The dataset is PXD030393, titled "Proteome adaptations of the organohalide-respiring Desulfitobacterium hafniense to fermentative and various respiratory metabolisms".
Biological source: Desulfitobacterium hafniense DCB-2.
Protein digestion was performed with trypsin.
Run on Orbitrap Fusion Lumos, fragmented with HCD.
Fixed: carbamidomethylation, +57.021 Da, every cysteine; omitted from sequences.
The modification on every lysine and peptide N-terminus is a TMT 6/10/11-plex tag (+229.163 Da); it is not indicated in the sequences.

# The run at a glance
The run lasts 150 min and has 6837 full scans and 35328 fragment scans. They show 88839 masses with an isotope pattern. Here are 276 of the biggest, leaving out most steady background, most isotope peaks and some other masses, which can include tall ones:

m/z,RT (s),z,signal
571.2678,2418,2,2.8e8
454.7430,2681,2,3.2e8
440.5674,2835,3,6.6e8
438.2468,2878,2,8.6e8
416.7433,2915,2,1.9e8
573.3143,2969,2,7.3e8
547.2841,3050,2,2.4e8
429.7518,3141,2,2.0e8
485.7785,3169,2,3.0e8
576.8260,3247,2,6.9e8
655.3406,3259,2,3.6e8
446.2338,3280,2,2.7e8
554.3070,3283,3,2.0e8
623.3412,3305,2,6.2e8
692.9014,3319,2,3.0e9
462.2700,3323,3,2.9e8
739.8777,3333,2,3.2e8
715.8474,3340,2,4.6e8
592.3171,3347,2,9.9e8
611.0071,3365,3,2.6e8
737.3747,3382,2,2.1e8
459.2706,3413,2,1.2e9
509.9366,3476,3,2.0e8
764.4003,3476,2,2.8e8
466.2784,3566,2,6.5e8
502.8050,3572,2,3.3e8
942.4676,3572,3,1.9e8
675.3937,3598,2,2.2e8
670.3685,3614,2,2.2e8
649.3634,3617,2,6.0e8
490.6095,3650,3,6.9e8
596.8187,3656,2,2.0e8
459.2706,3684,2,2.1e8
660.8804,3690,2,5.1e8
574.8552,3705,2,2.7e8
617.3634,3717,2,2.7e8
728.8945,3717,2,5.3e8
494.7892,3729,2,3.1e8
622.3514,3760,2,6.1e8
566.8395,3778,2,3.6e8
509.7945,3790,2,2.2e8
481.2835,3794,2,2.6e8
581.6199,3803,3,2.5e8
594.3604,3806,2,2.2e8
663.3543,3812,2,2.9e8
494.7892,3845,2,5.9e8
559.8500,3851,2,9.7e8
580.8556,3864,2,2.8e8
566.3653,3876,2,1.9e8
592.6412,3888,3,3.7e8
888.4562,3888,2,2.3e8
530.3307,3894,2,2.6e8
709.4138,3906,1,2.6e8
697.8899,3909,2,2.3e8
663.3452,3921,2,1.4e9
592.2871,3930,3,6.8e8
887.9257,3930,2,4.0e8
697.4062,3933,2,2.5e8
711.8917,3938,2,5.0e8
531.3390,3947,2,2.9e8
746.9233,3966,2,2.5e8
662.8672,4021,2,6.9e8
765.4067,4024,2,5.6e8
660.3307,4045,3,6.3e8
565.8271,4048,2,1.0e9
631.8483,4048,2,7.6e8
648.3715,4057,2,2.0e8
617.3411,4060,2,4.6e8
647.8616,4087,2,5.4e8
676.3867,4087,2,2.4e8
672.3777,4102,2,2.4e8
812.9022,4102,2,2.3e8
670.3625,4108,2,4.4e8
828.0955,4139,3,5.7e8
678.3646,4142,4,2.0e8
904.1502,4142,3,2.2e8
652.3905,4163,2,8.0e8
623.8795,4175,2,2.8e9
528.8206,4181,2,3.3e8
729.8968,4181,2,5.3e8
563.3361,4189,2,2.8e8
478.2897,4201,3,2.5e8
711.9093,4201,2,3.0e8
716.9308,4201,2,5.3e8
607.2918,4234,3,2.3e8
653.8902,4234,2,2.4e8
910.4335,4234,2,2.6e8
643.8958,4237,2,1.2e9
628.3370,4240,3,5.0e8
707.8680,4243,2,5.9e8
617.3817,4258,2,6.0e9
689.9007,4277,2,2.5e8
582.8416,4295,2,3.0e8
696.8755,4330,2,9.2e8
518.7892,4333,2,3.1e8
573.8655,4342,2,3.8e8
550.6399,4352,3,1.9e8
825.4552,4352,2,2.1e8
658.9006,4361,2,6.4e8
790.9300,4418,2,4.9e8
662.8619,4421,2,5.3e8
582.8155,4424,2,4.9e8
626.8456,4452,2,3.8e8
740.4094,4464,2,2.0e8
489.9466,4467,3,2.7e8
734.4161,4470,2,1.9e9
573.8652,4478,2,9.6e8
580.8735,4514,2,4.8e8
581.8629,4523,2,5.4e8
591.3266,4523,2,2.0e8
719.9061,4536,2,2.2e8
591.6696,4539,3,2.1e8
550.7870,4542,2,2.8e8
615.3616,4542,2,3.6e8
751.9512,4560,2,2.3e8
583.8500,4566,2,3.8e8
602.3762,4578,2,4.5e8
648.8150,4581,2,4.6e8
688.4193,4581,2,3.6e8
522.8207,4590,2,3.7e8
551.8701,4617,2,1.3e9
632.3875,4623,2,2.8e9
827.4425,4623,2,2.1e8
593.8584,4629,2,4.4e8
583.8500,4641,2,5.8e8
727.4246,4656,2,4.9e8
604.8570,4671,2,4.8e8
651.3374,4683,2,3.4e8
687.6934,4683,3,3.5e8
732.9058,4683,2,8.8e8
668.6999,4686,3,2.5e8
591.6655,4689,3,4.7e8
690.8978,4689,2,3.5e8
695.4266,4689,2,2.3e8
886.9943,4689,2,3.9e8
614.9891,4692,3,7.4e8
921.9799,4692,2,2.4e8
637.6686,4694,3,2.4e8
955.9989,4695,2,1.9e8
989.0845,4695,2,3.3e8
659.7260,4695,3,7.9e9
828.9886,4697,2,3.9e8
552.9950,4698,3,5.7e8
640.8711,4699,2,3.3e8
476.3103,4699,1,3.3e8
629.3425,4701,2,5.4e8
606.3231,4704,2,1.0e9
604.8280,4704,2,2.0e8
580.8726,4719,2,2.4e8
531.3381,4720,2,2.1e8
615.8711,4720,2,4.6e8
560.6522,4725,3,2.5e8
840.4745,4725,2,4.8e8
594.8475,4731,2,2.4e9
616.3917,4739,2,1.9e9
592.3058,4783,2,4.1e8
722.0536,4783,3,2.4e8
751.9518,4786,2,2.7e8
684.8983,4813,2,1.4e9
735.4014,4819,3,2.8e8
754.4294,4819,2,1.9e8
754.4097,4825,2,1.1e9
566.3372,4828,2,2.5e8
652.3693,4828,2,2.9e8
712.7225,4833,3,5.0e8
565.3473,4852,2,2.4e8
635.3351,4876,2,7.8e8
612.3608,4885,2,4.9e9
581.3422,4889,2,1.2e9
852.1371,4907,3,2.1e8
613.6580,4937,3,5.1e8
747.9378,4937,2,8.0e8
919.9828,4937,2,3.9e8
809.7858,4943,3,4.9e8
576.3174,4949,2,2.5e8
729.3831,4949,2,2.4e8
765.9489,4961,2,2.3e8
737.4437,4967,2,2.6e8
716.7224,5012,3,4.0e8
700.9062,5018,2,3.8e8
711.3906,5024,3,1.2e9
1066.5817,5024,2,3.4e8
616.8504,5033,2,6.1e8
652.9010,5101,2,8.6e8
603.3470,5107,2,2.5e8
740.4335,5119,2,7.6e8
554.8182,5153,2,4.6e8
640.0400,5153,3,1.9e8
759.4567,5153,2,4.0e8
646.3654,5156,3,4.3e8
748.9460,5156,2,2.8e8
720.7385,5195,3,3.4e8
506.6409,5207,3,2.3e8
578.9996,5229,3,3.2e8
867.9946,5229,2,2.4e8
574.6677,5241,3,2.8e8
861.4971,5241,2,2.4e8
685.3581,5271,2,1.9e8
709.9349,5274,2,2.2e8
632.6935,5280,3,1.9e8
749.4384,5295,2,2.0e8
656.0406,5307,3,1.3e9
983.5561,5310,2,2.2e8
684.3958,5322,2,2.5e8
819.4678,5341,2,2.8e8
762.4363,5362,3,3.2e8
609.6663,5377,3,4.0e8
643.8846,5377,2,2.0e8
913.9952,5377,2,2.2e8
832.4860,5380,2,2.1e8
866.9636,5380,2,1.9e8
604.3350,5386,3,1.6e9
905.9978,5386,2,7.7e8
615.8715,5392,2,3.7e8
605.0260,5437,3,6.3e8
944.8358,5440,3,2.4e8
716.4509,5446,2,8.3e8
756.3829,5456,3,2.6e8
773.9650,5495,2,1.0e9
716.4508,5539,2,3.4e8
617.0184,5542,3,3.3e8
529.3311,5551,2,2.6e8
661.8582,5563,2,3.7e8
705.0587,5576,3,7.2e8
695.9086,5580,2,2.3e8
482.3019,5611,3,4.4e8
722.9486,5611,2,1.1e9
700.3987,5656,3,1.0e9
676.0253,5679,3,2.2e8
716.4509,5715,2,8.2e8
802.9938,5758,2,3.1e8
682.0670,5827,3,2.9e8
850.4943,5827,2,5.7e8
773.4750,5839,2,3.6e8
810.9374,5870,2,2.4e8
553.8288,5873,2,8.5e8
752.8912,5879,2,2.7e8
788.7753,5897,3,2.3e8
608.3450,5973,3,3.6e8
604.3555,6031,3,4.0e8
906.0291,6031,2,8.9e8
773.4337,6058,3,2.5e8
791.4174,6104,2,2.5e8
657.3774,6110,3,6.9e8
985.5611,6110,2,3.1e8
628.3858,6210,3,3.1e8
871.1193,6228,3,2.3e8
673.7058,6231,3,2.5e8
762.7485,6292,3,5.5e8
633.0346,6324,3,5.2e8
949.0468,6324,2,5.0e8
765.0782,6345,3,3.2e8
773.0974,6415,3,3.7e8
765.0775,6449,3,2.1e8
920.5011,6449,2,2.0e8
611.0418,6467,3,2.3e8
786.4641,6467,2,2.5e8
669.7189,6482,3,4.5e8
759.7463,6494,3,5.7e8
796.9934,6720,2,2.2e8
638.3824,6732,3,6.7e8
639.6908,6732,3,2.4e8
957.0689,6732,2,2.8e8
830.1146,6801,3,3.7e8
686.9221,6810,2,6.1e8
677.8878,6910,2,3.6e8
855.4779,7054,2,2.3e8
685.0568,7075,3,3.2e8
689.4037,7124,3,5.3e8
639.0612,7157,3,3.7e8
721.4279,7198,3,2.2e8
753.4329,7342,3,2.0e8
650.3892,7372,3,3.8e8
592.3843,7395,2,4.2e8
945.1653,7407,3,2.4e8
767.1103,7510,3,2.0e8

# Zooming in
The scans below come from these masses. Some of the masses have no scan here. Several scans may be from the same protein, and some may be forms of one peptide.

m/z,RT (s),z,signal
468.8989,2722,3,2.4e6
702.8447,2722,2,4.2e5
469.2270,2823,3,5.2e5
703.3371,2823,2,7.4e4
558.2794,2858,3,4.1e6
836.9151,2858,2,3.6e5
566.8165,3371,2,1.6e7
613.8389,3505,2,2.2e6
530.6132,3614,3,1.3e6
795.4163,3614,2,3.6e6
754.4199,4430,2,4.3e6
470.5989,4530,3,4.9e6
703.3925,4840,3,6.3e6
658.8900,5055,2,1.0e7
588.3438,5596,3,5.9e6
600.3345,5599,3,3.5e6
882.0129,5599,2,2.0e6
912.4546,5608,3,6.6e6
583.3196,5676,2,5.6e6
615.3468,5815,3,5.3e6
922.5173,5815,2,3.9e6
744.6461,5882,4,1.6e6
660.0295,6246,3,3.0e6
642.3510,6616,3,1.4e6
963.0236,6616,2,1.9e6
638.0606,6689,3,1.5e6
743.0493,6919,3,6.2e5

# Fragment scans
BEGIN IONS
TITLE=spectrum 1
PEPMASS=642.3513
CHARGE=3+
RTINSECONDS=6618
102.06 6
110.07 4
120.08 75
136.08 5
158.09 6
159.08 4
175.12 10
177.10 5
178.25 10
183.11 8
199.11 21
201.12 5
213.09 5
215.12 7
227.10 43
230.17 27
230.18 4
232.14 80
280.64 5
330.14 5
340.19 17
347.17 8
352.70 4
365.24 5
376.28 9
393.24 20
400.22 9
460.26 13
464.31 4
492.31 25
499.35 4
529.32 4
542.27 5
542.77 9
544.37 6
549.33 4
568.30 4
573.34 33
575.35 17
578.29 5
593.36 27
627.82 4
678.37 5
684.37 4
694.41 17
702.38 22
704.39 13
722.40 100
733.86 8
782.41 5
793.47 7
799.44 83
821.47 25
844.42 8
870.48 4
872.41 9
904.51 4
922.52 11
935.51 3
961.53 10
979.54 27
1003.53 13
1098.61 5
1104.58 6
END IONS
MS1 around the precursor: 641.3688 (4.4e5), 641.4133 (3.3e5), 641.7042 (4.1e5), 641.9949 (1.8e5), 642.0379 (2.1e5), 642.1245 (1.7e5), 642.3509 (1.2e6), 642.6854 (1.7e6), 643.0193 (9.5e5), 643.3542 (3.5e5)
Best hit: YVTEVTGFPEILDGR
Match confidence: confident
Marked peaks: 102.06: imm(E) | 120.08: imm(F) | 136.08: imm(Y) | 158.09: y(1)-NH3 | 159.08: internal TG | 175.12: y(1) | 183.11: internal VT-H2O | 199.11: internal PE-CO | 201.12: internal VT | 215.12: y(2)-NH3 | 227.10: internal PE | 230.17: intact tag | 232.14: y(2) | 330.14: y(3)-NH3 | 340.19: internal PEI | 347.17: y(3) | 365.24: a(1) | 393.24: b(1) | 400.22: y(7)(2+) | 460.26: y(4) | 464.31: a(2) | 492.31: b(2) | 568.30: internal PEILD | 573.34: y(5) | 575.35: b(3)-H2O | 593.36: b(3) | 684.37: y(6)-H2O | 694.41: a(4) | 702.38: y(6) | 704.39: b(4)-H2O | 722.40: b(4) | 782.41: y(7)-NH3 | 793.47: a(5) | 799.44: y(7) | 821.47: b(5) | 904.51: b(6)-H2O | 922.52: b(6) | 961.53: b(7)-H2O | 979.54: b(7) | 1003.53: y(9) | 1104.58: y(10)

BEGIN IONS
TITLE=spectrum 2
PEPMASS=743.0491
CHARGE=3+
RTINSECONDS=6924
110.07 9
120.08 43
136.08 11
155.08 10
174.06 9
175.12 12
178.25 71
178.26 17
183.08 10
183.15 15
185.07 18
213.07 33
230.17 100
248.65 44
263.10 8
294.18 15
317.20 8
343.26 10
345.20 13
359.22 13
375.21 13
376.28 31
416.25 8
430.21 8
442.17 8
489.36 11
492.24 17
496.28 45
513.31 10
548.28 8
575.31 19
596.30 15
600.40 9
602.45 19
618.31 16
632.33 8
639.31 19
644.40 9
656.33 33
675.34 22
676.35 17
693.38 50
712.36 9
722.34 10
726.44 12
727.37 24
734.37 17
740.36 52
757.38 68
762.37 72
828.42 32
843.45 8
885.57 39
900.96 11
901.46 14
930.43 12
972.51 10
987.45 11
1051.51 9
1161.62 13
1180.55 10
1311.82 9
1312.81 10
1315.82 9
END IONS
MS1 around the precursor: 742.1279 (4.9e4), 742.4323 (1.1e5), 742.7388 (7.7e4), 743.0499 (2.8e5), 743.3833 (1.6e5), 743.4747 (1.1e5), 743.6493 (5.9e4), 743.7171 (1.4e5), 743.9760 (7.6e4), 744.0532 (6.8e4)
Best hit: not identified

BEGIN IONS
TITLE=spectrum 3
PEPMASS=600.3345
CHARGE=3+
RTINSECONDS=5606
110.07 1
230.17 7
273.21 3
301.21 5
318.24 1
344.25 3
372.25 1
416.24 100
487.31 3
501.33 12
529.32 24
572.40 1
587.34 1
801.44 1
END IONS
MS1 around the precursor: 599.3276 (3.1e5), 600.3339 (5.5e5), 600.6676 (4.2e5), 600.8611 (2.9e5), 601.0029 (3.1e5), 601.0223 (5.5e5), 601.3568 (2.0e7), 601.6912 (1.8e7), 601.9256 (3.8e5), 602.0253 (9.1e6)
Best hit: DEAWLHELEAK
Match confidence: possible
Marked peaks: 110.07: imm(H) | 230.17: intact tag

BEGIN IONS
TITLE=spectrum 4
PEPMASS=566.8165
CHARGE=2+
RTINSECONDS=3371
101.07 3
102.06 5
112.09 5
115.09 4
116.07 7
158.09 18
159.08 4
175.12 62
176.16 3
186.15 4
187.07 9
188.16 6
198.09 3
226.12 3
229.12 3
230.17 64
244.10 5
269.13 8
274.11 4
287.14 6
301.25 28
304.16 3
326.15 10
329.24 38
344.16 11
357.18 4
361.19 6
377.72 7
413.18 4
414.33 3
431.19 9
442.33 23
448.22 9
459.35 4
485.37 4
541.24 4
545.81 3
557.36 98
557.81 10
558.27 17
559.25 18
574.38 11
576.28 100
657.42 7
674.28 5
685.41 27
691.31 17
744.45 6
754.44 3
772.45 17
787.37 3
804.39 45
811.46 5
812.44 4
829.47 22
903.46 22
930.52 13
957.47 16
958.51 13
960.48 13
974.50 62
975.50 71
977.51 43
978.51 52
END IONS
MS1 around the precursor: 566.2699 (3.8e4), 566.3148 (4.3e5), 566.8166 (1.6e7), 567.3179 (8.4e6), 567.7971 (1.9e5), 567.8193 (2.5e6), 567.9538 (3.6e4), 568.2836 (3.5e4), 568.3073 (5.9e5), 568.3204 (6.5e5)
Best hit: VLDQSGER
Match confidence: confident
Marked peaks: 101.07: imm(Q) | 102.06: imm(E) | 112.09: imm(R-NH3) | 158.09: y(1)-NH3 | 159.08: internal GE-CO | 175.12: y(1) | 187.07: internal GE | 229.12: internal LD | 230.17: intact tag | 244.10: internal DQ | 274.11: internal SGE | 287.14: y(2)-NH3 | 301.25: a(1) | 304.16: y(2) | 329.24: b(1) | 344.16: y(3)-NH3 | 357.18: internal LDQ | 361.19: y(3) | 414.33: a(2) | 431.19: y(4)-NH3 | 442.33: b(2) | 448.22: y(4) | 557.36: b(3) | 557.81: precursor-H2O(2+) | 558.27: y(5)-H2O | 559.25: y(5)-NH3 | 576.28: y(5) | 657.42: a(4) | 674.28: y(6)-NH3 | 685.41: b(4) | 691.31: y(6) | 744.45: a(5) | 754.44: b(5)-H2O | 772.45: b(5) | 787.37: y(7)-NH3 | 804.39: y(7) | 811.46: b(6)-H2O | 812.44: b(6)-NH3 | 829.47: b(6) | 930.52: a(7) | 958.51: b(7)

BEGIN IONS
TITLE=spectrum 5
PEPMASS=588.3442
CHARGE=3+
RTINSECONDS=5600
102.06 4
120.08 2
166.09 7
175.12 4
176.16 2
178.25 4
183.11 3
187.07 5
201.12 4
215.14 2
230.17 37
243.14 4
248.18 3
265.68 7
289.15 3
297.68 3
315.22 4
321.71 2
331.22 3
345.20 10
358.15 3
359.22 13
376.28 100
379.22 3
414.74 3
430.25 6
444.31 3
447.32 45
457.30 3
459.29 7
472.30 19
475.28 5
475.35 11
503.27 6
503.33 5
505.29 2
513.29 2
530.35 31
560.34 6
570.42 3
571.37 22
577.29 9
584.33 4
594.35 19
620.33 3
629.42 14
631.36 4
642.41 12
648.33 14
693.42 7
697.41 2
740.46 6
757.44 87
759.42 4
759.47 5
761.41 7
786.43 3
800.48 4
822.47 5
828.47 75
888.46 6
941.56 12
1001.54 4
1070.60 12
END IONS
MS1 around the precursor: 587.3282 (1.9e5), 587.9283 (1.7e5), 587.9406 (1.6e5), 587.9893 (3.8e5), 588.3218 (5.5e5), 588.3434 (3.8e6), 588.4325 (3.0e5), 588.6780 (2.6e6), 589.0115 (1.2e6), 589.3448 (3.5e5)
Best hit: EIVADAIEVM(ox)AK
Match confidence: confident
Marked peaks: 102.06: imm(E) | 187.07: internal AD | 215.14: internal IE-CO | 230.17: intact tag | 243.14: internal IE | 265.68: y(3)-CH4SO(2+) | 297.68: y(3)(2+) | 331.22: a(1) | 359.22: b(1) | 376.28: y(1) | 444.31: a(2) | 447.32: y(2) | 472.30: b(2) | 530.35: y(3)-CH4SO | 571.37: b(3) | 594.35: y(3) | 629.42: y(4)-CH4SO | 642.41: b(4) | 693.42: y(4) | 757.44: b(5) | 800.48: a(6) | 822.47: y(5) | 828.47: b(6) | 941.56: b(7) | 1070.60: b(8)

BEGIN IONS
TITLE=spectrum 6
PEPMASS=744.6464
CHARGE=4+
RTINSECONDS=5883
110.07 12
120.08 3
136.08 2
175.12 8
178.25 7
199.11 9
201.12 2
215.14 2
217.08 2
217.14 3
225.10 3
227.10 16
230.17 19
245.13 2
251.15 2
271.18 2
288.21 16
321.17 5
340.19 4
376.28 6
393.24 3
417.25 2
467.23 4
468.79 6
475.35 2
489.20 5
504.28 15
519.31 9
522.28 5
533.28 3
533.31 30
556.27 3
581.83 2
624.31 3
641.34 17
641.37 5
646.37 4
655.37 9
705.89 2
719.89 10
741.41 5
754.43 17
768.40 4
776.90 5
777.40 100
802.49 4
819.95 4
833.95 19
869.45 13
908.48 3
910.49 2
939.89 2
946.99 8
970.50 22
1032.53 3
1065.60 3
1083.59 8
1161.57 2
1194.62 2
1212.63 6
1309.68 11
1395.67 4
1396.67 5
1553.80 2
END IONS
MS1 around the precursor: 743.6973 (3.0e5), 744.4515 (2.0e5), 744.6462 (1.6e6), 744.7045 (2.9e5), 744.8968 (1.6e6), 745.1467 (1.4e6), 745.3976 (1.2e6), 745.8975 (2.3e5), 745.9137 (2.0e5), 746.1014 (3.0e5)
Best hit: YEGKEPFEDLPEITDIHSEIR
Match confidence: confident
Marked peaks: 110.07: imm(H) | 120.08: imm(F) | 136.08: imm(Y) | 175.12: y(1) | 199.11: internal EP-CO | 215.14: internal IT | 217.08: internal TD | 217.14: internal PF-CO | 225.10: internal HS | 227.10: internal EP | 230.17: intact tag | 245.13: internal PF | 251.15: internal IH | 271.18: y(2)-NH3 | 288.21: y(2) | 321.17: y(5)(2+) | 340.19: internal LPE | 393.24: b(1) | 417.25: y(3) | 467.23: internal TDIH | 468.79: b(4)(2+) | 489.20: internal PFED | 504.28: y(4) | 522.28: b(2) | 533.31: b(5)(2+) | 556.27: internal PEITD | 581.83: b(6)(2+) | 624.31: y(5)-NH3 | 641.34: y(5) | 646.37: b(7)-H2O(2+) | 655.37: b(7)(2+) | 719.89: b(8)(2+) | 754.43: y(6) | 768.40: b(9)-H2O(2+) | 777.40: b(9)(2+) | 833.95: b(10)(2+) | 869.45: y(7) | 946.99: b(12)(2+) | 970.50: y(8) | 1065.60: b(5) | 1083.59: y(9) | 1194.62: y(10)-H2O | 1212.63: y(10) | 1309.68: y(11) | 1553.80: b(9)

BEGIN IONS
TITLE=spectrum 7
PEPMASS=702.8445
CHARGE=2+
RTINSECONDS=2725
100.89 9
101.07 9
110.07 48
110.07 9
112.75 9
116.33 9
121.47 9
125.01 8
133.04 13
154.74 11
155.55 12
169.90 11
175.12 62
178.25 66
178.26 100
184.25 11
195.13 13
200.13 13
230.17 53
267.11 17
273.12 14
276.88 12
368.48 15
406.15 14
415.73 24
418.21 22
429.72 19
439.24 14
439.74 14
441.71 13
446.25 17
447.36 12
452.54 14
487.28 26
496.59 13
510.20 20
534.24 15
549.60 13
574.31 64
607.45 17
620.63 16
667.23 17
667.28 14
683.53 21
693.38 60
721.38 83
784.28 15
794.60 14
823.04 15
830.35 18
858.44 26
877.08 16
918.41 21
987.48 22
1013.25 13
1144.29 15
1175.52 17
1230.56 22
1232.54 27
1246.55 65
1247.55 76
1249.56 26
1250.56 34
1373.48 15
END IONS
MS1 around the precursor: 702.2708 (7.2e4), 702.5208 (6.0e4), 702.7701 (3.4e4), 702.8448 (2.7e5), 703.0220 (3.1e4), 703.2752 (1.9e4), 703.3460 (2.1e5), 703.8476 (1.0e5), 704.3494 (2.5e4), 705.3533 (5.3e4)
Best hit: GAESFHEQDR
Match confidence: confident
Marked peaks: 101.07: imm(Q) | 110.07: imm(H) | 175.12: y(1) | 230.17: intact tag | 273.12: y(2)-NH3 | 418.21: y(3) | 429.72: b(6)(2+) | 487.28: b(3) | 510.20: internal HEQD | 574.31: b(4) | 667.28: y(5)-NH3 | 693.38: a(5) | 721.38: b(5) | 858.44: b(6) | 918.41: y(7) | 987.48: b(7) | 1230.56: b(9)

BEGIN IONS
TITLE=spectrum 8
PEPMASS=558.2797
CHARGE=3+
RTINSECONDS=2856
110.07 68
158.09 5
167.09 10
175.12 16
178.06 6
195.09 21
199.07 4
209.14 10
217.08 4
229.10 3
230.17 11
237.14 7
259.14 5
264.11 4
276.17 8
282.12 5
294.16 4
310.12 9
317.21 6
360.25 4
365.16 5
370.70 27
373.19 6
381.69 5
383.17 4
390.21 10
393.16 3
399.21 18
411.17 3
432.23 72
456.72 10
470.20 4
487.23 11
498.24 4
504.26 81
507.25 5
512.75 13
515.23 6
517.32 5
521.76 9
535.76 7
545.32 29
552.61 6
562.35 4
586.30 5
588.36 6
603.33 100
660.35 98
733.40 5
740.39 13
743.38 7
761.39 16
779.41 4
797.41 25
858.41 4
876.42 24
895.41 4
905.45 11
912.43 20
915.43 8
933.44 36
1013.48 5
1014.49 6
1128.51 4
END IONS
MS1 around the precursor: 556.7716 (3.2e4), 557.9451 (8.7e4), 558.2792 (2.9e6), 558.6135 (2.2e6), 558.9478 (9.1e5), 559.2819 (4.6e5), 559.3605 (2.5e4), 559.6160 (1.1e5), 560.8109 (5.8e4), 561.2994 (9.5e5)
Best hit: SDIDTN(deam)GHVNNTR
Match confidence: confident
Marked peaks: 110.07: imm(H) | 158.09: y(1)-NH3 | 167.09: internal GH-CO | 175.12: y(1) | 195.09: internal GH | 199.07: internal DT-H2O | 209.14: internal HV-CO | 217.08: internal DT | 229.10: internal NN | 230.17: intact tag | 237.14: internal HV | 259.14: y(2)-NH3 | 276.17: y(2) | 294.16: internal GHV | 310.12: internal N(deam)GH | 317.21: b(1) | 370.70: y(6)(2+) | 373.19: y(3)-NH3 | 390.21: y(3) | 399.21: y(7)(2+) | 411.17: internal TN(deam)GH | 432.23: b(2) | 456.72: y(8)(2+) | 487.23: y(4)-NH3 | 498.24: y(9)-H2O(2+) | 504.26: y(4) | 507.25: y(9)(2+) | 517.32: a(3) | 535.76: b(8)(2+) | 545.32: b(3) | 586.30: y(5)-NH3 | 603.33: y(5) | 660.35: b(4) | 733.40: a(5) | 740.39: y(6) | 743.38: b(5)-H2O | 761.39: b(5) | 797.41: y(7) | 858.41: b(6)-H2O | 876.42: b(6) | 895.41: y(8)-NH3 | 905.45: a(7) | 912.43: y(8) | 915.43: b(7)-H2O | 933.44: b(7) | 1013.48: y(9) | 1014.49: y(9)+i | 1128.51: y(10)

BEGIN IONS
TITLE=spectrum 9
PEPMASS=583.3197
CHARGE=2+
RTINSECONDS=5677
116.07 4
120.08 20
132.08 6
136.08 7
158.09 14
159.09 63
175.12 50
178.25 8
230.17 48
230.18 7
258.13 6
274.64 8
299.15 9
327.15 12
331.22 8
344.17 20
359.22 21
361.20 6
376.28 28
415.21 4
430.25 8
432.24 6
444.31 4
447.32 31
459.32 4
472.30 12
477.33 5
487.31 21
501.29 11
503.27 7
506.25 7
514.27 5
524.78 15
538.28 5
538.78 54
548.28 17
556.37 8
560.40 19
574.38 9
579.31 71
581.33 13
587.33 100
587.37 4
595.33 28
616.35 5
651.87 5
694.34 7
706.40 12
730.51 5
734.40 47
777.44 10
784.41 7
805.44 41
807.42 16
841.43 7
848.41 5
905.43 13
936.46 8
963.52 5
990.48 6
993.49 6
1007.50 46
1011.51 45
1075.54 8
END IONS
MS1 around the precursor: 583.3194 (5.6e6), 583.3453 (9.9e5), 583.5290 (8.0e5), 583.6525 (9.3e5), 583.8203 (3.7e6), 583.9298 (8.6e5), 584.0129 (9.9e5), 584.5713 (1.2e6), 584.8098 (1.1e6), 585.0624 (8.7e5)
Best hit: ELDFAWR
Match confidence: confident
Marked peaks: 120.08: imm(F) | 158.09: y(1)-NH3 | 159.09: imm(W) | 175.12: y(1) | 230.17: intact tag | 258.13: internal AW | 331.22: a(1) | 344.17: y(2)-NH3 | 359.22: b(1) | 361.20: y(2) | 415.21: y(3)-NH3 | 432.24: y(3) | 444.31: a(2) | 472.30: b(2) | 579.31: y(4) | 587.33: b(3) | 694.34: y(5) | 706.40: a(4) | 734.40: b(4) | 777.44: a(5) | 805.44: b(5) | 807.42: y(6)

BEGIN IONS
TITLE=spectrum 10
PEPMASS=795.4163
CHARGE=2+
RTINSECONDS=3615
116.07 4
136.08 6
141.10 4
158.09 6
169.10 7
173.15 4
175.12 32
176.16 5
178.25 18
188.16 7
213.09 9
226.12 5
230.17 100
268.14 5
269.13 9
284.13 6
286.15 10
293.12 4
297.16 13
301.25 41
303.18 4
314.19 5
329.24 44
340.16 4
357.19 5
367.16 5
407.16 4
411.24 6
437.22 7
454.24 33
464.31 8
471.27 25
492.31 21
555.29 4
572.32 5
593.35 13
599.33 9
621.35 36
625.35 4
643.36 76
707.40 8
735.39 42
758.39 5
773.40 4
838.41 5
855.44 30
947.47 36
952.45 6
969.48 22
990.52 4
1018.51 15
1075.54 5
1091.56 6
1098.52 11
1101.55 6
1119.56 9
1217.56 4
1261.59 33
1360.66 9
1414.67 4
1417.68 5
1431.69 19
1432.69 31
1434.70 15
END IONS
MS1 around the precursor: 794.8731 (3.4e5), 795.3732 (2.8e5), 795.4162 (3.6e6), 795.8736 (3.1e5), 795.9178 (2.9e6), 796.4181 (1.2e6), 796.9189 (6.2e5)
Best hit: VYENPDATPAQR
Match confidence: confident
Marked peaks: 136.08: imm(Y) | 141.10: internal PA-CO | 158.09: y(1)-NH3 | 169.10: internal PA | 175.12: y(1) | 213.09: internal PD | 230.17: intact tag | 284.13: internal PDA | 286.15: y(2)-NH3 | 293.12: internal YE | 297.16: internal PAQ | 301.25: a(1) | 303.18: y(2) | 329.24: b(1) | 357.19: y(3)-NH3 | 407.16: internal YEN | 454.24: y(4)-NH3 | 464.31: a(2) | 471.27: y(4) | 492.31: b(2) | 555.29: y(5)-NH3 | 572.32: y(5) | 593.35: a(3) | 621.35: b(3) | 625.35: y(6)-H2O | 643.36: y(6) | 707.40: a(4) | 735.39: b(4) | 758.39: y(7) | 838.41: y(8)-NH3 | 855.44: y(8) | 947.47: b(6) | 952.45: y(9)-NH3 | 969.48: y(9) | 990.52: a(7) | 1018.51: b(7) | 1091.56: a(8) | 1098.52: y(10) | 1101.55: b(8)-H2O | 1119.56: b(8) | 1261.59: y(11)

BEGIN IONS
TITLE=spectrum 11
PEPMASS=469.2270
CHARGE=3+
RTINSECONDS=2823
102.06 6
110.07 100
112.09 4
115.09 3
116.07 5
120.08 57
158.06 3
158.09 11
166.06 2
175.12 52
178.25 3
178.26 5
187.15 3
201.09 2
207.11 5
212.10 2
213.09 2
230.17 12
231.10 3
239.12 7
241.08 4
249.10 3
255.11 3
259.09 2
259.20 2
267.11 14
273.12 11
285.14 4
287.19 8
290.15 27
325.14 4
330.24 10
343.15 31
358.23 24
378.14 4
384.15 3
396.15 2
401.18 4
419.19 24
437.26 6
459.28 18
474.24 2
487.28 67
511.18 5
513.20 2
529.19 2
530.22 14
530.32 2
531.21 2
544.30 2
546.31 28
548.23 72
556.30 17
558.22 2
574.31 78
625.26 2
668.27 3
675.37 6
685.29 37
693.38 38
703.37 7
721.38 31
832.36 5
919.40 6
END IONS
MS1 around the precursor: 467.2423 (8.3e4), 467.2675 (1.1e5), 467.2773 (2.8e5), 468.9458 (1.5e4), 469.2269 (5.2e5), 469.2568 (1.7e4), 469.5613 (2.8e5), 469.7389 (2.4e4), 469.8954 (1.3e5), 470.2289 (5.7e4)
Relative to scan 7, this peptide measures about 0.98 Da heavier. Shared peaks include scan 7's b(3), b(4), b(5) and y(1). Moved by the same mass: that scan's y(3) to 419.19, y(7) to 919.40.
Best hit: GAESFHEQ(deam)DR
Match confidence: confident
Marked peaks: 102.06: imm(E) | 110.07: imm(H) | 112.09: imm(R-NH3) | 120.08: imm(F) | 158.09: y(1)-NH3 | 175.12: y(1) | 201.09: internal AE | 230.17: intact tag | 231.10: internal EQ(deam)-CO | 239.12: internal HE-CO | 241.08: internal EQ(deam)-H2O | 249.10: internal HE-H2O | 259.09: internal EQ(deam) | 259.20: a(1) | 267.11: internal HE | 273.12: y(2)-NH3 | 285.14: internal FH | 287.19: b(1) | 290.15: y(2) | 330.24: a(2) | 343.15: y(5)(2+) | 358.23: b(2) | 378.14: internal HEQ(deam)-H2O | 396.15: internal HEQ(deam) | 401.18: y(3)-H2O | 419.19: y(3) | 459.28: a(3) | 487.28: b(3) | 511.18: internal HEQ(deam)D | 530.22: y(4)-H2O | 531.21: y(4)-NH3 | 546.31: a(4) | 548.23: y(4) | 556.30: b(4)-H2O | 574.31: b(4) | 668.27: y(5)-NH3 | 685.29: y(5) | 693.38: a(5) | 703.37: b(5)-H2O | 721.38: b(5) | 832.36: y(6) | 919.40: y(7)

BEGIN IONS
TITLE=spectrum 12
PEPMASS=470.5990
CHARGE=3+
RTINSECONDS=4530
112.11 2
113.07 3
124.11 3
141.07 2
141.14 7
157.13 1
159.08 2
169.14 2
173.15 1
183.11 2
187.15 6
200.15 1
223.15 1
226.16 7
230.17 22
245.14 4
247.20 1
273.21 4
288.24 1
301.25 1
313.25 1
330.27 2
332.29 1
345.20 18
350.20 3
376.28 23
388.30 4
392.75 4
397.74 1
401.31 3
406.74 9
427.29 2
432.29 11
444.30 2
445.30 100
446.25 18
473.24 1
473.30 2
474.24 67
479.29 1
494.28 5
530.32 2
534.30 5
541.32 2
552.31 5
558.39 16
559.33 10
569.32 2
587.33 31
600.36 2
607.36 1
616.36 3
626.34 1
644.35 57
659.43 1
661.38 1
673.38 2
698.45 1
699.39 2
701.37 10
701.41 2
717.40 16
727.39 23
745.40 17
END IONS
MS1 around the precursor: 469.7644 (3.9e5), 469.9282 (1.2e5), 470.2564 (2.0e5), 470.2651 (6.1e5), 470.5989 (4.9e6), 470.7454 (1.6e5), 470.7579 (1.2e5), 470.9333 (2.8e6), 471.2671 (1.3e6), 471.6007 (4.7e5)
Best hit: no reliable match

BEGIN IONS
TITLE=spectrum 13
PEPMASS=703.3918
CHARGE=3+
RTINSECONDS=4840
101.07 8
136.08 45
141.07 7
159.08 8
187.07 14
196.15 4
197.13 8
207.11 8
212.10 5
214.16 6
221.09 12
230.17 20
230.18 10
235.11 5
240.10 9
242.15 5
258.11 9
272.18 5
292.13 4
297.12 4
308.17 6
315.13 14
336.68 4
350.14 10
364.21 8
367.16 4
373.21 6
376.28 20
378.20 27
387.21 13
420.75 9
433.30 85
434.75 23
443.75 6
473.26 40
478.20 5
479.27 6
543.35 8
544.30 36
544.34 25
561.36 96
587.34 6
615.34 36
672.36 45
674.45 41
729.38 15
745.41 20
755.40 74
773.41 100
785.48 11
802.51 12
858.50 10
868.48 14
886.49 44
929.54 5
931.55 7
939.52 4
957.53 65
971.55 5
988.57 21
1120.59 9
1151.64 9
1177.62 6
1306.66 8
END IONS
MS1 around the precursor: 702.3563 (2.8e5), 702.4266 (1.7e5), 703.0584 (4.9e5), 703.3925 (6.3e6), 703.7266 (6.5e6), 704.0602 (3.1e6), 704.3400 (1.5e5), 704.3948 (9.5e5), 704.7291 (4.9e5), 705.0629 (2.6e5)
Best hit: GADAAGTLAYGEQIQGK
Match confidence: confident
Marked peaks: 101.07: imm(Q) | 136.08: imm(Y) | 141.07: internal GT-H2O | 159.08: internal GT | 187.07: internal AD | 207.11: internal AY-CO | 214.16: internal QI-CO | 221.09: internal YG | 230.17: intact tag | 235.11: internal AY | 240.10: internal EQ-H2O | 242.15: internal QI | 258.11: internal EQ | 292.13: internal AYG | 297.12: internal GEQ-H2O | 315.13: internal GEQ | 350.14: internal YGE | 376.28: y(1) | 433.30: y(2) | 473.26: b(3) | 478.20: internal YGEQ | 543.35: y(3)-H2O | 544.30: b(4) | 544.34: y(3)-NH3 | 561.36: y(3) | 587.34: a(5) | 615.34: b(5) | 672.36: b(6) | 674.45: y(4) | 745.41: a(7) | 755.40: b(7)-H2O | 773.41: b(7) | 785.48: y(5)-NH3 | 802.51: y(5) | 858.50: a(8) | 868.48: b(8)-H2O | 886.49: b(8) | 929.54: a(9) | 931.55: y(6) | 939.52: b(9)-H2O | 957.53: b(9) | 971.55: y(7)-NH3 | 988.57: y(7) | 1120.59: b(10) | 1151.64: y(8) | 1177.62: b(11) | 1306.66: b(12)

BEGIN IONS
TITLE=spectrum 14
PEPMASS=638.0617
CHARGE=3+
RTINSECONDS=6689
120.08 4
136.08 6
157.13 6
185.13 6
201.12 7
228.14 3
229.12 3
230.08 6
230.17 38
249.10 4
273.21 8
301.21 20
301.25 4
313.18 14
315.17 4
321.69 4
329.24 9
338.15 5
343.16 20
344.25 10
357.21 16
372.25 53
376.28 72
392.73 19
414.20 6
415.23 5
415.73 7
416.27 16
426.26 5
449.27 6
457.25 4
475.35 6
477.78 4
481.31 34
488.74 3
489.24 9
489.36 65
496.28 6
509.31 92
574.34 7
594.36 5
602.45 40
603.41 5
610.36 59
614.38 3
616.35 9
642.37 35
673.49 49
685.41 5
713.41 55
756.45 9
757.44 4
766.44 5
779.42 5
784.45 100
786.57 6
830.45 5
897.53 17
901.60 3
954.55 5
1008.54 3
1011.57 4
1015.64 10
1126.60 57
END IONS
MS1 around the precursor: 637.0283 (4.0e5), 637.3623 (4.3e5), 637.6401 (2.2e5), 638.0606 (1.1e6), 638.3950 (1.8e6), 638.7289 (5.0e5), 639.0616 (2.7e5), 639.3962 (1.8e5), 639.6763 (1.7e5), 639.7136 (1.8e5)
Best hit: VSPEAALGGDIALLK
Match confidence: confident
Marked peaks: 157.13: internal AL-CO | 185.13: internal AL | 201.12: internal DI-CO | 228.14: internal LGG | 229.12: internal DI | 230.08: internal GGD | 230.17: intact tag | 301.25: a(1) | 329.24: b(1) | 343.16: internal LGGD | 376.28: y(1) | 416.27: b(2) | 489.36: y(2) | 602.45: y(3) | 614.38: a(4) | 642.37: b(4) | 673.49: y(4) | 685.41: a(5) | 713.41: b(5) | 756.45: a(6) | 766.44: b(6)-H2O | 784.45: b(6) | 786.57: y(5) | 897.53: b(7) | 901.60: y(6) | 954.55: b(8) | 1011.57: b(9) | 1015.64: y(8) | 1126.60: b(10)

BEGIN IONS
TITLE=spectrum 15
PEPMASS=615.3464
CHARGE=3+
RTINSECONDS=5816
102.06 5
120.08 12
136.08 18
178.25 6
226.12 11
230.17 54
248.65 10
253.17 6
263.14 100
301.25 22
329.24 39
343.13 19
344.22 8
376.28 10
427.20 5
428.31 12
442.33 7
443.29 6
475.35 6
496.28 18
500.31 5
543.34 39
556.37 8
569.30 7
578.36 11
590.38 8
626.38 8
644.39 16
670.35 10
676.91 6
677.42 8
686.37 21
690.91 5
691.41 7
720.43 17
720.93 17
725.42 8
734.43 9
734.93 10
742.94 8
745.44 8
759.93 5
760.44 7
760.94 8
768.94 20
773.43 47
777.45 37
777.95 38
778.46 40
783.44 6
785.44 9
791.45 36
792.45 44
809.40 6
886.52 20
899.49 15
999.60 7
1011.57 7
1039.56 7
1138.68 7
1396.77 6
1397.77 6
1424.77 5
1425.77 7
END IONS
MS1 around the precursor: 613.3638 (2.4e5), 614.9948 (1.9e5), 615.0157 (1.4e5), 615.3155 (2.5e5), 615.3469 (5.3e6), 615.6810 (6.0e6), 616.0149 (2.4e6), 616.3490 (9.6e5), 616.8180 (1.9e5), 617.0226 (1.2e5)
Best hit: VVDTEIIRPQSNPF
Match confidence: confident
Marked peaks: 102.06: imm(E) | 120.08: imm(F) | 230.17: intact tag | 263.14: y(2) | 301.25: a(1) | 329.24: b(1) | 427.20: internal PQSN | 428.31: b(2) | 543.34: b(3) | 578.36: b(8)(2+) | 626.38: b(4)-H2O | 644.39: b(4) | 690.91: b(10)(2+) | 691.41: b(10)(2+)+i | 725.42: b(11)-H2O(2+) | 734.43: b(11)(2+) | 734.93: b(11)(2+)+i | 745.44: a(5) | 773.43: b(5) | 791.45: b(12)(2+) | 886.52: b(6) | 999.60: b(7) | 1138.68: b(8)-NH3

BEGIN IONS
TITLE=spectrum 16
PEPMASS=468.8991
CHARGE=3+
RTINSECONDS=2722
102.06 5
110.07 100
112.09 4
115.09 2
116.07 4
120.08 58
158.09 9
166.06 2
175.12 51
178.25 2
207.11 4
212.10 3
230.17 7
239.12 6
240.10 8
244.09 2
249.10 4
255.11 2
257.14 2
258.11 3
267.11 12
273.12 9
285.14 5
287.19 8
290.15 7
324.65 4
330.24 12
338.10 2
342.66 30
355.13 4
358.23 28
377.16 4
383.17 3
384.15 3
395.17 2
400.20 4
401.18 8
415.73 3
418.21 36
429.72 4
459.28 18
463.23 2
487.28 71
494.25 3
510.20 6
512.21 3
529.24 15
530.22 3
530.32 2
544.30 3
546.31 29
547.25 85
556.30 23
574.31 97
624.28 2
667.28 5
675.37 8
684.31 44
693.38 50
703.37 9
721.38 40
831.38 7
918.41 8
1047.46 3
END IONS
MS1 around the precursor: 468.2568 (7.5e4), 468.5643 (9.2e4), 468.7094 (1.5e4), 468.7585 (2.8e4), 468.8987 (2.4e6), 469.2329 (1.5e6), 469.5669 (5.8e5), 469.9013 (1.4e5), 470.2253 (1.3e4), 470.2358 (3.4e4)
Same neutral mass as scan 7, in a different charge state and at about the same time. The peaks in common include scan 7's b(3), b(4), b(5), b(6)(2+), y(1), y(3) and y(7).
Best hit: GAESFHEQDR
Match confidence: confident
Marked peaks: 102.06: imm(E) | 110.07: imm(H) | 112.09: imm(R-NH3) | 120.08: imm(F) | 158.09: y(1)-NH3 | 175.12: y(1) | 230.17: intact tag | 239.12: internal HE-CO | 240.10: internal EQ-H2O | 244.09: internal QD | 249.10: internal HE-H2O | 257.14: internal FH-CO | 258.11: internal EQ | 267.11: internal HE | 273.12: y(2)-NH3 | 285.14: internal FH | 287.19: b(1) | 290.15: y(2) | 330.24: a(2) | 342.66: y(5)(2+) | 358.23: b(2) | 377.16: internal HEQ-H2O | 395.17: internal HEQ | 400.20: y(3)-H2O | 401.18: y(3)-NH3 | 418.21: y(3) | 429.72: b(6)(2+) | 459.28: a(3) | 487.28: b(3) | 494.25: b(7)(2+) | 510.20: internal HEQD | 529.24: y(4)-H2O | 530.22: y(4)-NH3 | 546.31: a(4) | 547.25: y(4) | 556.30: b(4)-H2O | 574.31: b(4) | 667.28: y(5)-NH3 | 684.31: y(5) | 693.38: a(5) | 703.37: b(5)-H2O | 721.38: b(5) | 831.38: y(6) | 918.41: y(7) | 1047.46: y(8)

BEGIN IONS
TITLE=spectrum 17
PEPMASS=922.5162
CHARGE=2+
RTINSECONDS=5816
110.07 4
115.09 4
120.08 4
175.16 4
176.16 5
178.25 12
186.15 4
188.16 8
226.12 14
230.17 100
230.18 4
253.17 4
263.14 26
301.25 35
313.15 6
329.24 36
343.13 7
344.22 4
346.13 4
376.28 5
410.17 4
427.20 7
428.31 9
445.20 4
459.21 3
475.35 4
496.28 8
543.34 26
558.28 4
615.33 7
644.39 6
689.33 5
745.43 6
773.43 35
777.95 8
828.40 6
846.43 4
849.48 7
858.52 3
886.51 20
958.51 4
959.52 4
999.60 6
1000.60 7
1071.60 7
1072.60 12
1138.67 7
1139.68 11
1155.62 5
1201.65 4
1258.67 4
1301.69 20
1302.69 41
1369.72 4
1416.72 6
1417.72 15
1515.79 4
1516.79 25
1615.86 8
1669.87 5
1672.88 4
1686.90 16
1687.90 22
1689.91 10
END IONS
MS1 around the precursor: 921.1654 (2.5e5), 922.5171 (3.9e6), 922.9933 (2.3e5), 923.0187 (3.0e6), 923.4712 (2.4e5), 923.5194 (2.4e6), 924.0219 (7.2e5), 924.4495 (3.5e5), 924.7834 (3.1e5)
The same neutral mass as scan 15, at another charge and at about the same time. Recurring here: that scan's b(1), b(2), b(3), b(4), b(5), b(6), b(7) and y(2).
Best hit: VVDTEIIRPQSNPF
Match confidence: confident
Marked peaks: 120.08: imm(F) | 230.17: intact tag | 263.14: y(2) | 301.25: a(1) | 313.15: internal PQS | 329.24: b(1) | 346.13: internal DTE | 427.20: internal PQSN | 428.31: b(2) | 445.20: internal VDTE | 459.21: internal DTEI | 543.34: b(3) | 644.39: b(4) | 689.33: y(6) | 745.43: a(5) | 773.43: b(5) | 828.40: y(7)-NH3 | 858.52: a(6) | 886.51: b(6) | 958.51: y(8) | 959.52: y(8)+i | 999.60: b(7) | 1000.60: b(7)+i | 1071.60: y(9) | 1138.67: b(8)-NH3 | 1301.69: y(11) | 1416.72: y(12) | 1515.79: y(13)

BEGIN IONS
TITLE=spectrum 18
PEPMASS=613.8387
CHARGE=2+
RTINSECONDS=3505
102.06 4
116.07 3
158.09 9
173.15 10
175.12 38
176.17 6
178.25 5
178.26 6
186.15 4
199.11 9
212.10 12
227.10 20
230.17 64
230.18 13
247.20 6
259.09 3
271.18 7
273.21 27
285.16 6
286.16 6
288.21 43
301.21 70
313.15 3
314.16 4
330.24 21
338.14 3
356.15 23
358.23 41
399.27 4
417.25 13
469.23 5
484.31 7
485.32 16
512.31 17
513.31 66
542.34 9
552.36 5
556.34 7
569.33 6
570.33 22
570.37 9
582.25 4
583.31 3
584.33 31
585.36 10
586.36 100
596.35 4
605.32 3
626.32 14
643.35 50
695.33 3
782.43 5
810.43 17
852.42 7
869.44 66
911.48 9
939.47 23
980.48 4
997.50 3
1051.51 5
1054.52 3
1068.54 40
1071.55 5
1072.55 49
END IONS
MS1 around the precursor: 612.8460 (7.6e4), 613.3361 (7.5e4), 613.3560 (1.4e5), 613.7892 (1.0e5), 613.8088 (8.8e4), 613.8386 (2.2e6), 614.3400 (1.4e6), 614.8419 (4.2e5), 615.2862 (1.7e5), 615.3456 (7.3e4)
Best hit: QPEPEELR
Match confidence: confident
Marked peaks: 102.06: imm(E) | 158.09: y(1)-NH3 | 175.12: y(1) | 230.17: intact tag | 271.18: y(2)-NH3 | 288.21: y(2) | 330.24: a(1) | 338.14: internal EPE-H2O | 356.15: internal EPE | 358.23: b(1) | 417.25: y(3) | 469.23: internal PEEL | 556.34: a(3) | 582.25: internal PEPEE | 584.33: b(3) | 605.32: precursor-NH3(2+) | 626.32: y(5)-NH3 | 643.35: y(5) | 695.33: internal PEPEEL | 782.43: a(5) | 810.43: b(5) | 852.42: y(7)-NH3 | 869.44: y(7) | 911.48: a(6) | 939.47: b(6)

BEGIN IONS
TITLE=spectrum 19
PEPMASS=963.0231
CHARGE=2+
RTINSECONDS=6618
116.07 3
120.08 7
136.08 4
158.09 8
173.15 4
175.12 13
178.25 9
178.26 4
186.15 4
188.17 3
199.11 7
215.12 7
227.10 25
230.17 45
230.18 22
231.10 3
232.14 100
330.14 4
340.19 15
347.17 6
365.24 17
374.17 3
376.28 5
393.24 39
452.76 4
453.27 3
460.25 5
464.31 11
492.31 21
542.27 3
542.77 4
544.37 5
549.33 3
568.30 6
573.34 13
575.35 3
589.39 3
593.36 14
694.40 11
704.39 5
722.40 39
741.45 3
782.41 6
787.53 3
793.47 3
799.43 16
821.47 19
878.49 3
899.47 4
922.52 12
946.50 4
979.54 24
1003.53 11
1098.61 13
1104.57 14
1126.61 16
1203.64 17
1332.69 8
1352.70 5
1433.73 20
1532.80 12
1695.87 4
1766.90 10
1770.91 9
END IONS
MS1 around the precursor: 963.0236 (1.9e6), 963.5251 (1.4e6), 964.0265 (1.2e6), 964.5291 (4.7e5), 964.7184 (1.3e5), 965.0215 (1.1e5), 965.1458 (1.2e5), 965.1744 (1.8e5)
The same neutral mass as scan 1, in a different charge state and at about the same time. The peaks in common include that scan's y(1), y(2), y(3), y(4), y(5), y(7), y(9) and y(10).
Best hit: YVTEVTGFPEILDGR
Match confidence: confident
Marked peaks: 120.08: imm(F) | 136.08: imm(Y) | 158.09: y(1)-NH3 | 175.12: y(1) | 199.11: internal PE-CO | 215.12: y(2)-NH3 | 227.10: internal PE | 230.17: intact tag | 231.10: internal TE | 232.14: y(2) | 330.14: y(3)-NH3 | 340.19: internal PEI | 347.17: y(3) | 365.24: a(1) | 374.17: internal FPE | 393.24: b(1) | 453.27: internal PEIL | 460.25: y(4) | 464.31: a(2) | 492.31: b(2) | 568.30: internal PEILD | 573.34: y(5) | 575.35: b(3)-H2O | 593.36: b(3) | 694.40: a(4) | 704.39: b(4)-H2O | 722.40: b(4) | 782.41: y(7)-NH3 | 793.47: a(5) | 799.43: y(7) | 821.47: b(5) | 922.52: b(6) | 946.50: y(8) | 979.54: b(7) | 1003.53: y(9) | 1098.61: a(8) | 1104.57: y(10) | 1126.61: b(8) | 1203.64: y(11) | 1332.69: y(12) | 1352.70: b(10) | 1433.73: y(13) | 1532.80: y(14)

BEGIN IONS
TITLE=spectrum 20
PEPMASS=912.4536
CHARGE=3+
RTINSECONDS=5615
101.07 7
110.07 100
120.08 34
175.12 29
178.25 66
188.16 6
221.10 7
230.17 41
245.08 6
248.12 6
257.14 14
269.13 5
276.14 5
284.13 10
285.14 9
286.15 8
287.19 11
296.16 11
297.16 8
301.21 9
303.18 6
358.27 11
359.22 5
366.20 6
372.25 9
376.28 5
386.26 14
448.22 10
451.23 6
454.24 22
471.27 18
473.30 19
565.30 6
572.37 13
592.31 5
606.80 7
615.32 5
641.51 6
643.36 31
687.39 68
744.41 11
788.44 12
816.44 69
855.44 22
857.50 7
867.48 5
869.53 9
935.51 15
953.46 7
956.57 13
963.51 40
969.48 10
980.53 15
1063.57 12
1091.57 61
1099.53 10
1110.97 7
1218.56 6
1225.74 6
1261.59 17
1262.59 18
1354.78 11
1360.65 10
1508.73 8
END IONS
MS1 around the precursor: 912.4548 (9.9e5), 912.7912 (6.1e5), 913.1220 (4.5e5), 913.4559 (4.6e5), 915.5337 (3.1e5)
Relative to scan 10, this peptide measures about 1145.52 Da heavier. The peaks in common include scan 10's y(1), y(2), y(4), y(6), y(8), y(9) and y(11).
Best hit: GVSVDEFQHFVYENPDATPAQR
Match confidence: confident
Marked peaks: 101.07: imm(Q) | 110.07: imm(H) | 120.08: imm(F) | 175.12: y(1) | 230.17: intact tag | 245.08: internal DE | 257.14: internal HF-CO | 276.14: internal FQ | 284.13: internal PDA | 285.14: internal HF | 286.15: y(2)-NH3 | 287.19: b(1) | 297.16: internal PAQ | 303.18: y(2) | 358.27: a(2) | 386.26: b(2) | 454.24: y(4)-NH3 | 471.27: y(4) | 473.30: b(3) | 572.37: b(4) | 643.36: y(6) | 687.39: b(5) | 788.44: a(6) | 816.44: b(6) | 855.44: y(8) | 935.51: a(7) | 963.51: b(7) | 969.48: y(9) | 1063.57: a(8) | 1091.57: b(8) | 1261.59: y(11) | 1262.59: y(11)+i | 1360.65: y(12)

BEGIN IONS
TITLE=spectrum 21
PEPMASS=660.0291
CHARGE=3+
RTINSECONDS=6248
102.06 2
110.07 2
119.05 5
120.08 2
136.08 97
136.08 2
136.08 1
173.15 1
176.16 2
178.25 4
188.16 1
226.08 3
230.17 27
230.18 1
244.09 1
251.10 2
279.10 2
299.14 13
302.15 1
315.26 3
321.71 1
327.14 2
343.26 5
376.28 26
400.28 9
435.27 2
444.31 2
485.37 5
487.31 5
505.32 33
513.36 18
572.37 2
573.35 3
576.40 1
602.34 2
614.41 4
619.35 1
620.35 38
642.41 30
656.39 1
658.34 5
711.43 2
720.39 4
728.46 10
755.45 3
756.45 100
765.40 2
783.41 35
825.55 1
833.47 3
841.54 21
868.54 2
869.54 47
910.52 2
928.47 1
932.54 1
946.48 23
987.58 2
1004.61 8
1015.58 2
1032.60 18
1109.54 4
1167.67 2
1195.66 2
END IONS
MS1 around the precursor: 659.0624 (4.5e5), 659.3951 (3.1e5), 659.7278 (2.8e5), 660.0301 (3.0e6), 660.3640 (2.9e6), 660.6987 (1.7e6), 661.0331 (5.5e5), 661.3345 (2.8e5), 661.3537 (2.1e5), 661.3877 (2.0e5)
Best hit: LGLENLYYYDEK
Match confidence: confident
Marked peaks: 102.06: imm(E) | 136.08: imm(Y) | 226.08: internal EN-H2O | 230.17: intact tag | 244.09: internal EN | 251.10: internal YD-CO | 279.10: internal YD | 299.14: internal YY-CO | 315.26: a(1) | 327.14: internal YY | 343.26: b(1) | 376.28: y(1) | 400.28: b(2) | 485.37: a(3) | 487.31: y(2)-H2O | 505.32: y(2) | 513.36: b(3) | 602.34: y(3)-H2O | 614.41: a(4) | 620.35: y(3) | 642.41: b(4) | 728.46: a(5) | 756.45: b(5) | 765.40: y(4)-H2O | 783.41: y(4) | 841.54: a(6) | 869.54: b(6) | 928.47: y(5)-H2O | 946.48: y(5) | 1004.61: a(7) | 1015.58: b(7)-NH3 | 1032.60: b(7) | 1109.54: y(6) | 1167.67: a(8) | 1195.66: b(8)

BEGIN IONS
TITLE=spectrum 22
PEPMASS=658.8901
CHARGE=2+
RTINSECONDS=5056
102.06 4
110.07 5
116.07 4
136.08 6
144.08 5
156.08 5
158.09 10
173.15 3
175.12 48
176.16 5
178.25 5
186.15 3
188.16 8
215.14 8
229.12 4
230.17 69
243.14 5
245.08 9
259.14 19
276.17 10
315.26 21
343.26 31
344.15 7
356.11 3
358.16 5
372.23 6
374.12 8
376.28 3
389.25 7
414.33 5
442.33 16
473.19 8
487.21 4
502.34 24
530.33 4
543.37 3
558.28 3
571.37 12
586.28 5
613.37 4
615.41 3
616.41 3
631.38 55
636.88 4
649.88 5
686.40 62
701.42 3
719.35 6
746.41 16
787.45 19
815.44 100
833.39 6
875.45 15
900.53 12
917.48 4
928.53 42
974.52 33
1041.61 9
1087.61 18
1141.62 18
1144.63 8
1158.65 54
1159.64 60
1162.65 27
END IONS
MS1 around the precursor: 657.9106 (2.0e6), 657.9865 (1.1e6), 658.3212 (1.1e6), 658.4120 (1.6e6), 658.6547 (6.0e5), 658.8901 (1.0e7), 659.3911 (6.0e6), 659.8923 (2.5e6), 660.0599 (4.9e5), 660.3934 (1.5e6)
Best hit: LVEDEIITR
Match confidence: confident
Marked peaks: 102.06: imm(E) | 158.09: y(1)-NH3 | 175.12: y(1) | 215.14: internal IT | 229.12: internal VE | 230.17: intact tag | 243.14: internal EI | 245.08: internal ED | 259.14: y(2)-NH3 | 276.17: y(2) | 315.26: a(1) | 343.26: b(1) | 344.15: internal VED | 356.11: internal EDE-H2O | 358.16: internal DEI | 372.23: y(3)-NH3 | 374.12: internal EDE | 389.25: y(3) | 414.33: a(2) | 442.33: b(2) | 473.19: internal VEDE | 487.21: internal EDEI | 502.34: y(4) | 543.37: a(3) | 571.37: b(3) | 613.37: y(5)-H2O | 631.38: y(5) | 649.88: precursor-H2O(2+) | 686.40: b(4) | 746.41: y(6) | 787.45: a(5) | 815.44: b(5) | 875.45: y(7) | 900.53: a(6) | 928.53: b(6) | 974.52: y(8) | 1041.61: b(7)

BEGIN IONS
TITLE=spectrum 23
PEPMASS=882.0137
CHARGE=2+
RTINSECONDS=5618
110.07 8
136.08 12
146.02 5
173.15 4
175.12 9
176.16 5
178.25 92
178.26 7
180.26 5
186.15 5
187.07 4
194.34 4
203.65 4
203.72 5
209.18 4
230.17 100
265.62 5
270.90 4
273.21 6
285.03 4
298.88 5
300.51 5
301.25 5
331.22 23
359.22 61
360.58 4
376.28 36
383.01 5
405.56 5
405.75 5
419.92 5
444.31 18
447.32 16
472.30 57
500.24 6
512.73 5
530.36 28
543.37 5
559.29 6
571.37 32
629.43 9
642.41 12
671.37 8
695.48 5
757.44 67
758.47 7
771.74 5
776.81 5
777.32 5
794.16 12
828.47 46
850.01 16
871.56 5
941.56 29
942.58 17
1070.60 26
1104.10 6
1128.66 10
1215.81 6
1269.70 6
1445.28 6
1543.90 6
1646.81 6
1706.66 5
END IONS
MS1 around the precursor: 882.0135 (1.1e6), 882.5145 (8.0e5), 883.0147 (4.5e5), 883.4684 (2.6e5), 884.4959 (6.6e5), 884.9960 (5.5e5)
Same neutral mass as scan 5, in a different charge state and at about the same time. Shared peaks include scan 5's b(3), b(4), b(5), b(6), b(7), b(8), y(1) and y(2).
Best hit: EIVADAIEVM(ox)AK
Match confidence: confident
Marked peaks: 187.07: internal AD | 230.17: intact tag | 331.22: a(1) | 359.22: b(1) | 376.28: y(1) | 444.31: a(2) | 447.32: y(2) | 472.30: b(2) | 530.36: y(3)-CH4SO | 543.37: a(3) | 571.37: b(3) | 629.43: y(4)-CH4SO | 642.41: b(4) | 757.44: b(5) | 758.47: y(5)-CH4SO | 828.47: b(6) | 850.01: precursor-CH4SO(2+) | 941.56: b(7) | 942.58: y(7)-CH4SO | 1070.60: b(8) | 1128.66: y(9)-CH4SO

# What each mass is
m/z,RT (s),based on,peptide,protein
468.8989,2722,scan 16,GAESFHEQDR,"Oligoendopeptidase, M3 family (B8FYP3)"
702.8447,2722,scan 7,GAESFHEQDR,"Oligoendopeptidase, M3 family (B8FYP3)"
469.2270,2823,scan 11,GAESFHEQ(deam)DR,"Oligoendopeptidase, M3 family (B8FYP3)"
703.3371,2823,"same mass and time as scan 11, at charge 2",GAESFHEQ(deam)DR,"Oligoendopeptidase, M3 family (B8FYP3)"
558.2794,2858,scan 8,SDIDTN(deam)GHVNNTR,Acyl-ACP thioesterase (B8G1D8)
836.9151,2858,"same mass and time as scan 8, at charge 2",SDIDTN(deam)GHVNNTR,Acyl-ACP thioesterase (B8G1D8)
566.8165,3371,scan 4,VLDQSGER,Acyl-ACP thioesterase (B8G1D8)
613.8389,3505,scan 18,QPEPEELR,purH
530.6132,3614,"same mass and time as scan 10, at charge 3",VYENPDATPAQR,"Oligoendopeptidase, M3 family (B8FYP3)"
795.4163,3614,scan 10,VYENPDATPAQR,"Oligoendopeptidase, M3 family (B8FYP3)"
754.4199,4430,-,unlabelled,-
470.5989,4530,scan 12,unlabelled,-
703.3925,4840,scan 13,GADAAGTLAYGEQIQGK,purH
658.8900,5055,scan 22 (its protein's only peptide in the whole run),LVEDEIITR,Transcriptional regulator CtsR (B8G1T0) (rests on one peptide)
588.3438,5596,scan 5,EIVADAIEVM(ox)AK,ilvD
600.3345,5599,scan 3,DEAWLHELEAK (uncertain),"ilvD, if the peptide is right"
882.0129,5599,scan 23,EIVADAIEVM(ox)AK,ilvD
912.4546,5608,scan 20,GVSVDEFQHFVYENPDATPAQR,"Oligoendopeptidase, M3 family (B8FYP3)"
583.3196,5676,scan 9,ELDFAWR,purH
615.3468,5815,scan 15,VVDTEIIRPQSNPF,ilvD
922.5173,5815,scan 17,VVDTEIIRPQSNPF,ilvD
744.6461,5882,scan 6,YEGKEPFEDLPEITDIHSEIR,Acyl-ACP thioesterase (B8G1D8)
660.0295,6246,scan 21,LGLENLYYYDEK,"Oligoendopeptidase, M3 family (B8FYP3)"
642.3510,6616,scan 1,YVTEVTGFPEILDGR,purH
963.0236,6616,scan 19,YVTEVTGFPEILDGR,purH
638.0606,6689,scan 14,VSPEAALGGDIALLK,ilvD
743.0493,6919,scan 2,unlabelled,-

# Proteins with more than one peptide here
- Scans 1, 9, 13, 18 and 19: 4 peptides of Bifunctional purine biosynthesis protein PurH (purH, B8FP05). These scans cover residues 48-62, 234-250 and 400-414 of its 518 residues.
- Scans 4, 6 and 8: 3 peptides of Acyl-ACP thioesterase (Dhaf_3168, B8G1D8). These scans cover residues 136-156, 162-174 and 228-235 of its 247 residues.
- Scans 5, 14, 15, 17 and 23: 3 peptides of Dihydroxy-acid dehydratase (ilvD, B8FU95). These scans cover residues 95-106, 354-367 and 479-493 of its 563 residues. Scan 3 may belong here too.
- Scans 7, 10, 11, 16, 20 and 21: 4 peptides of Oligoendopeptidase, M3 family (Dhaf_2943, B8FYP3). These scans cover residues 29-38, 259-270 and 424-445 of its 564 residues.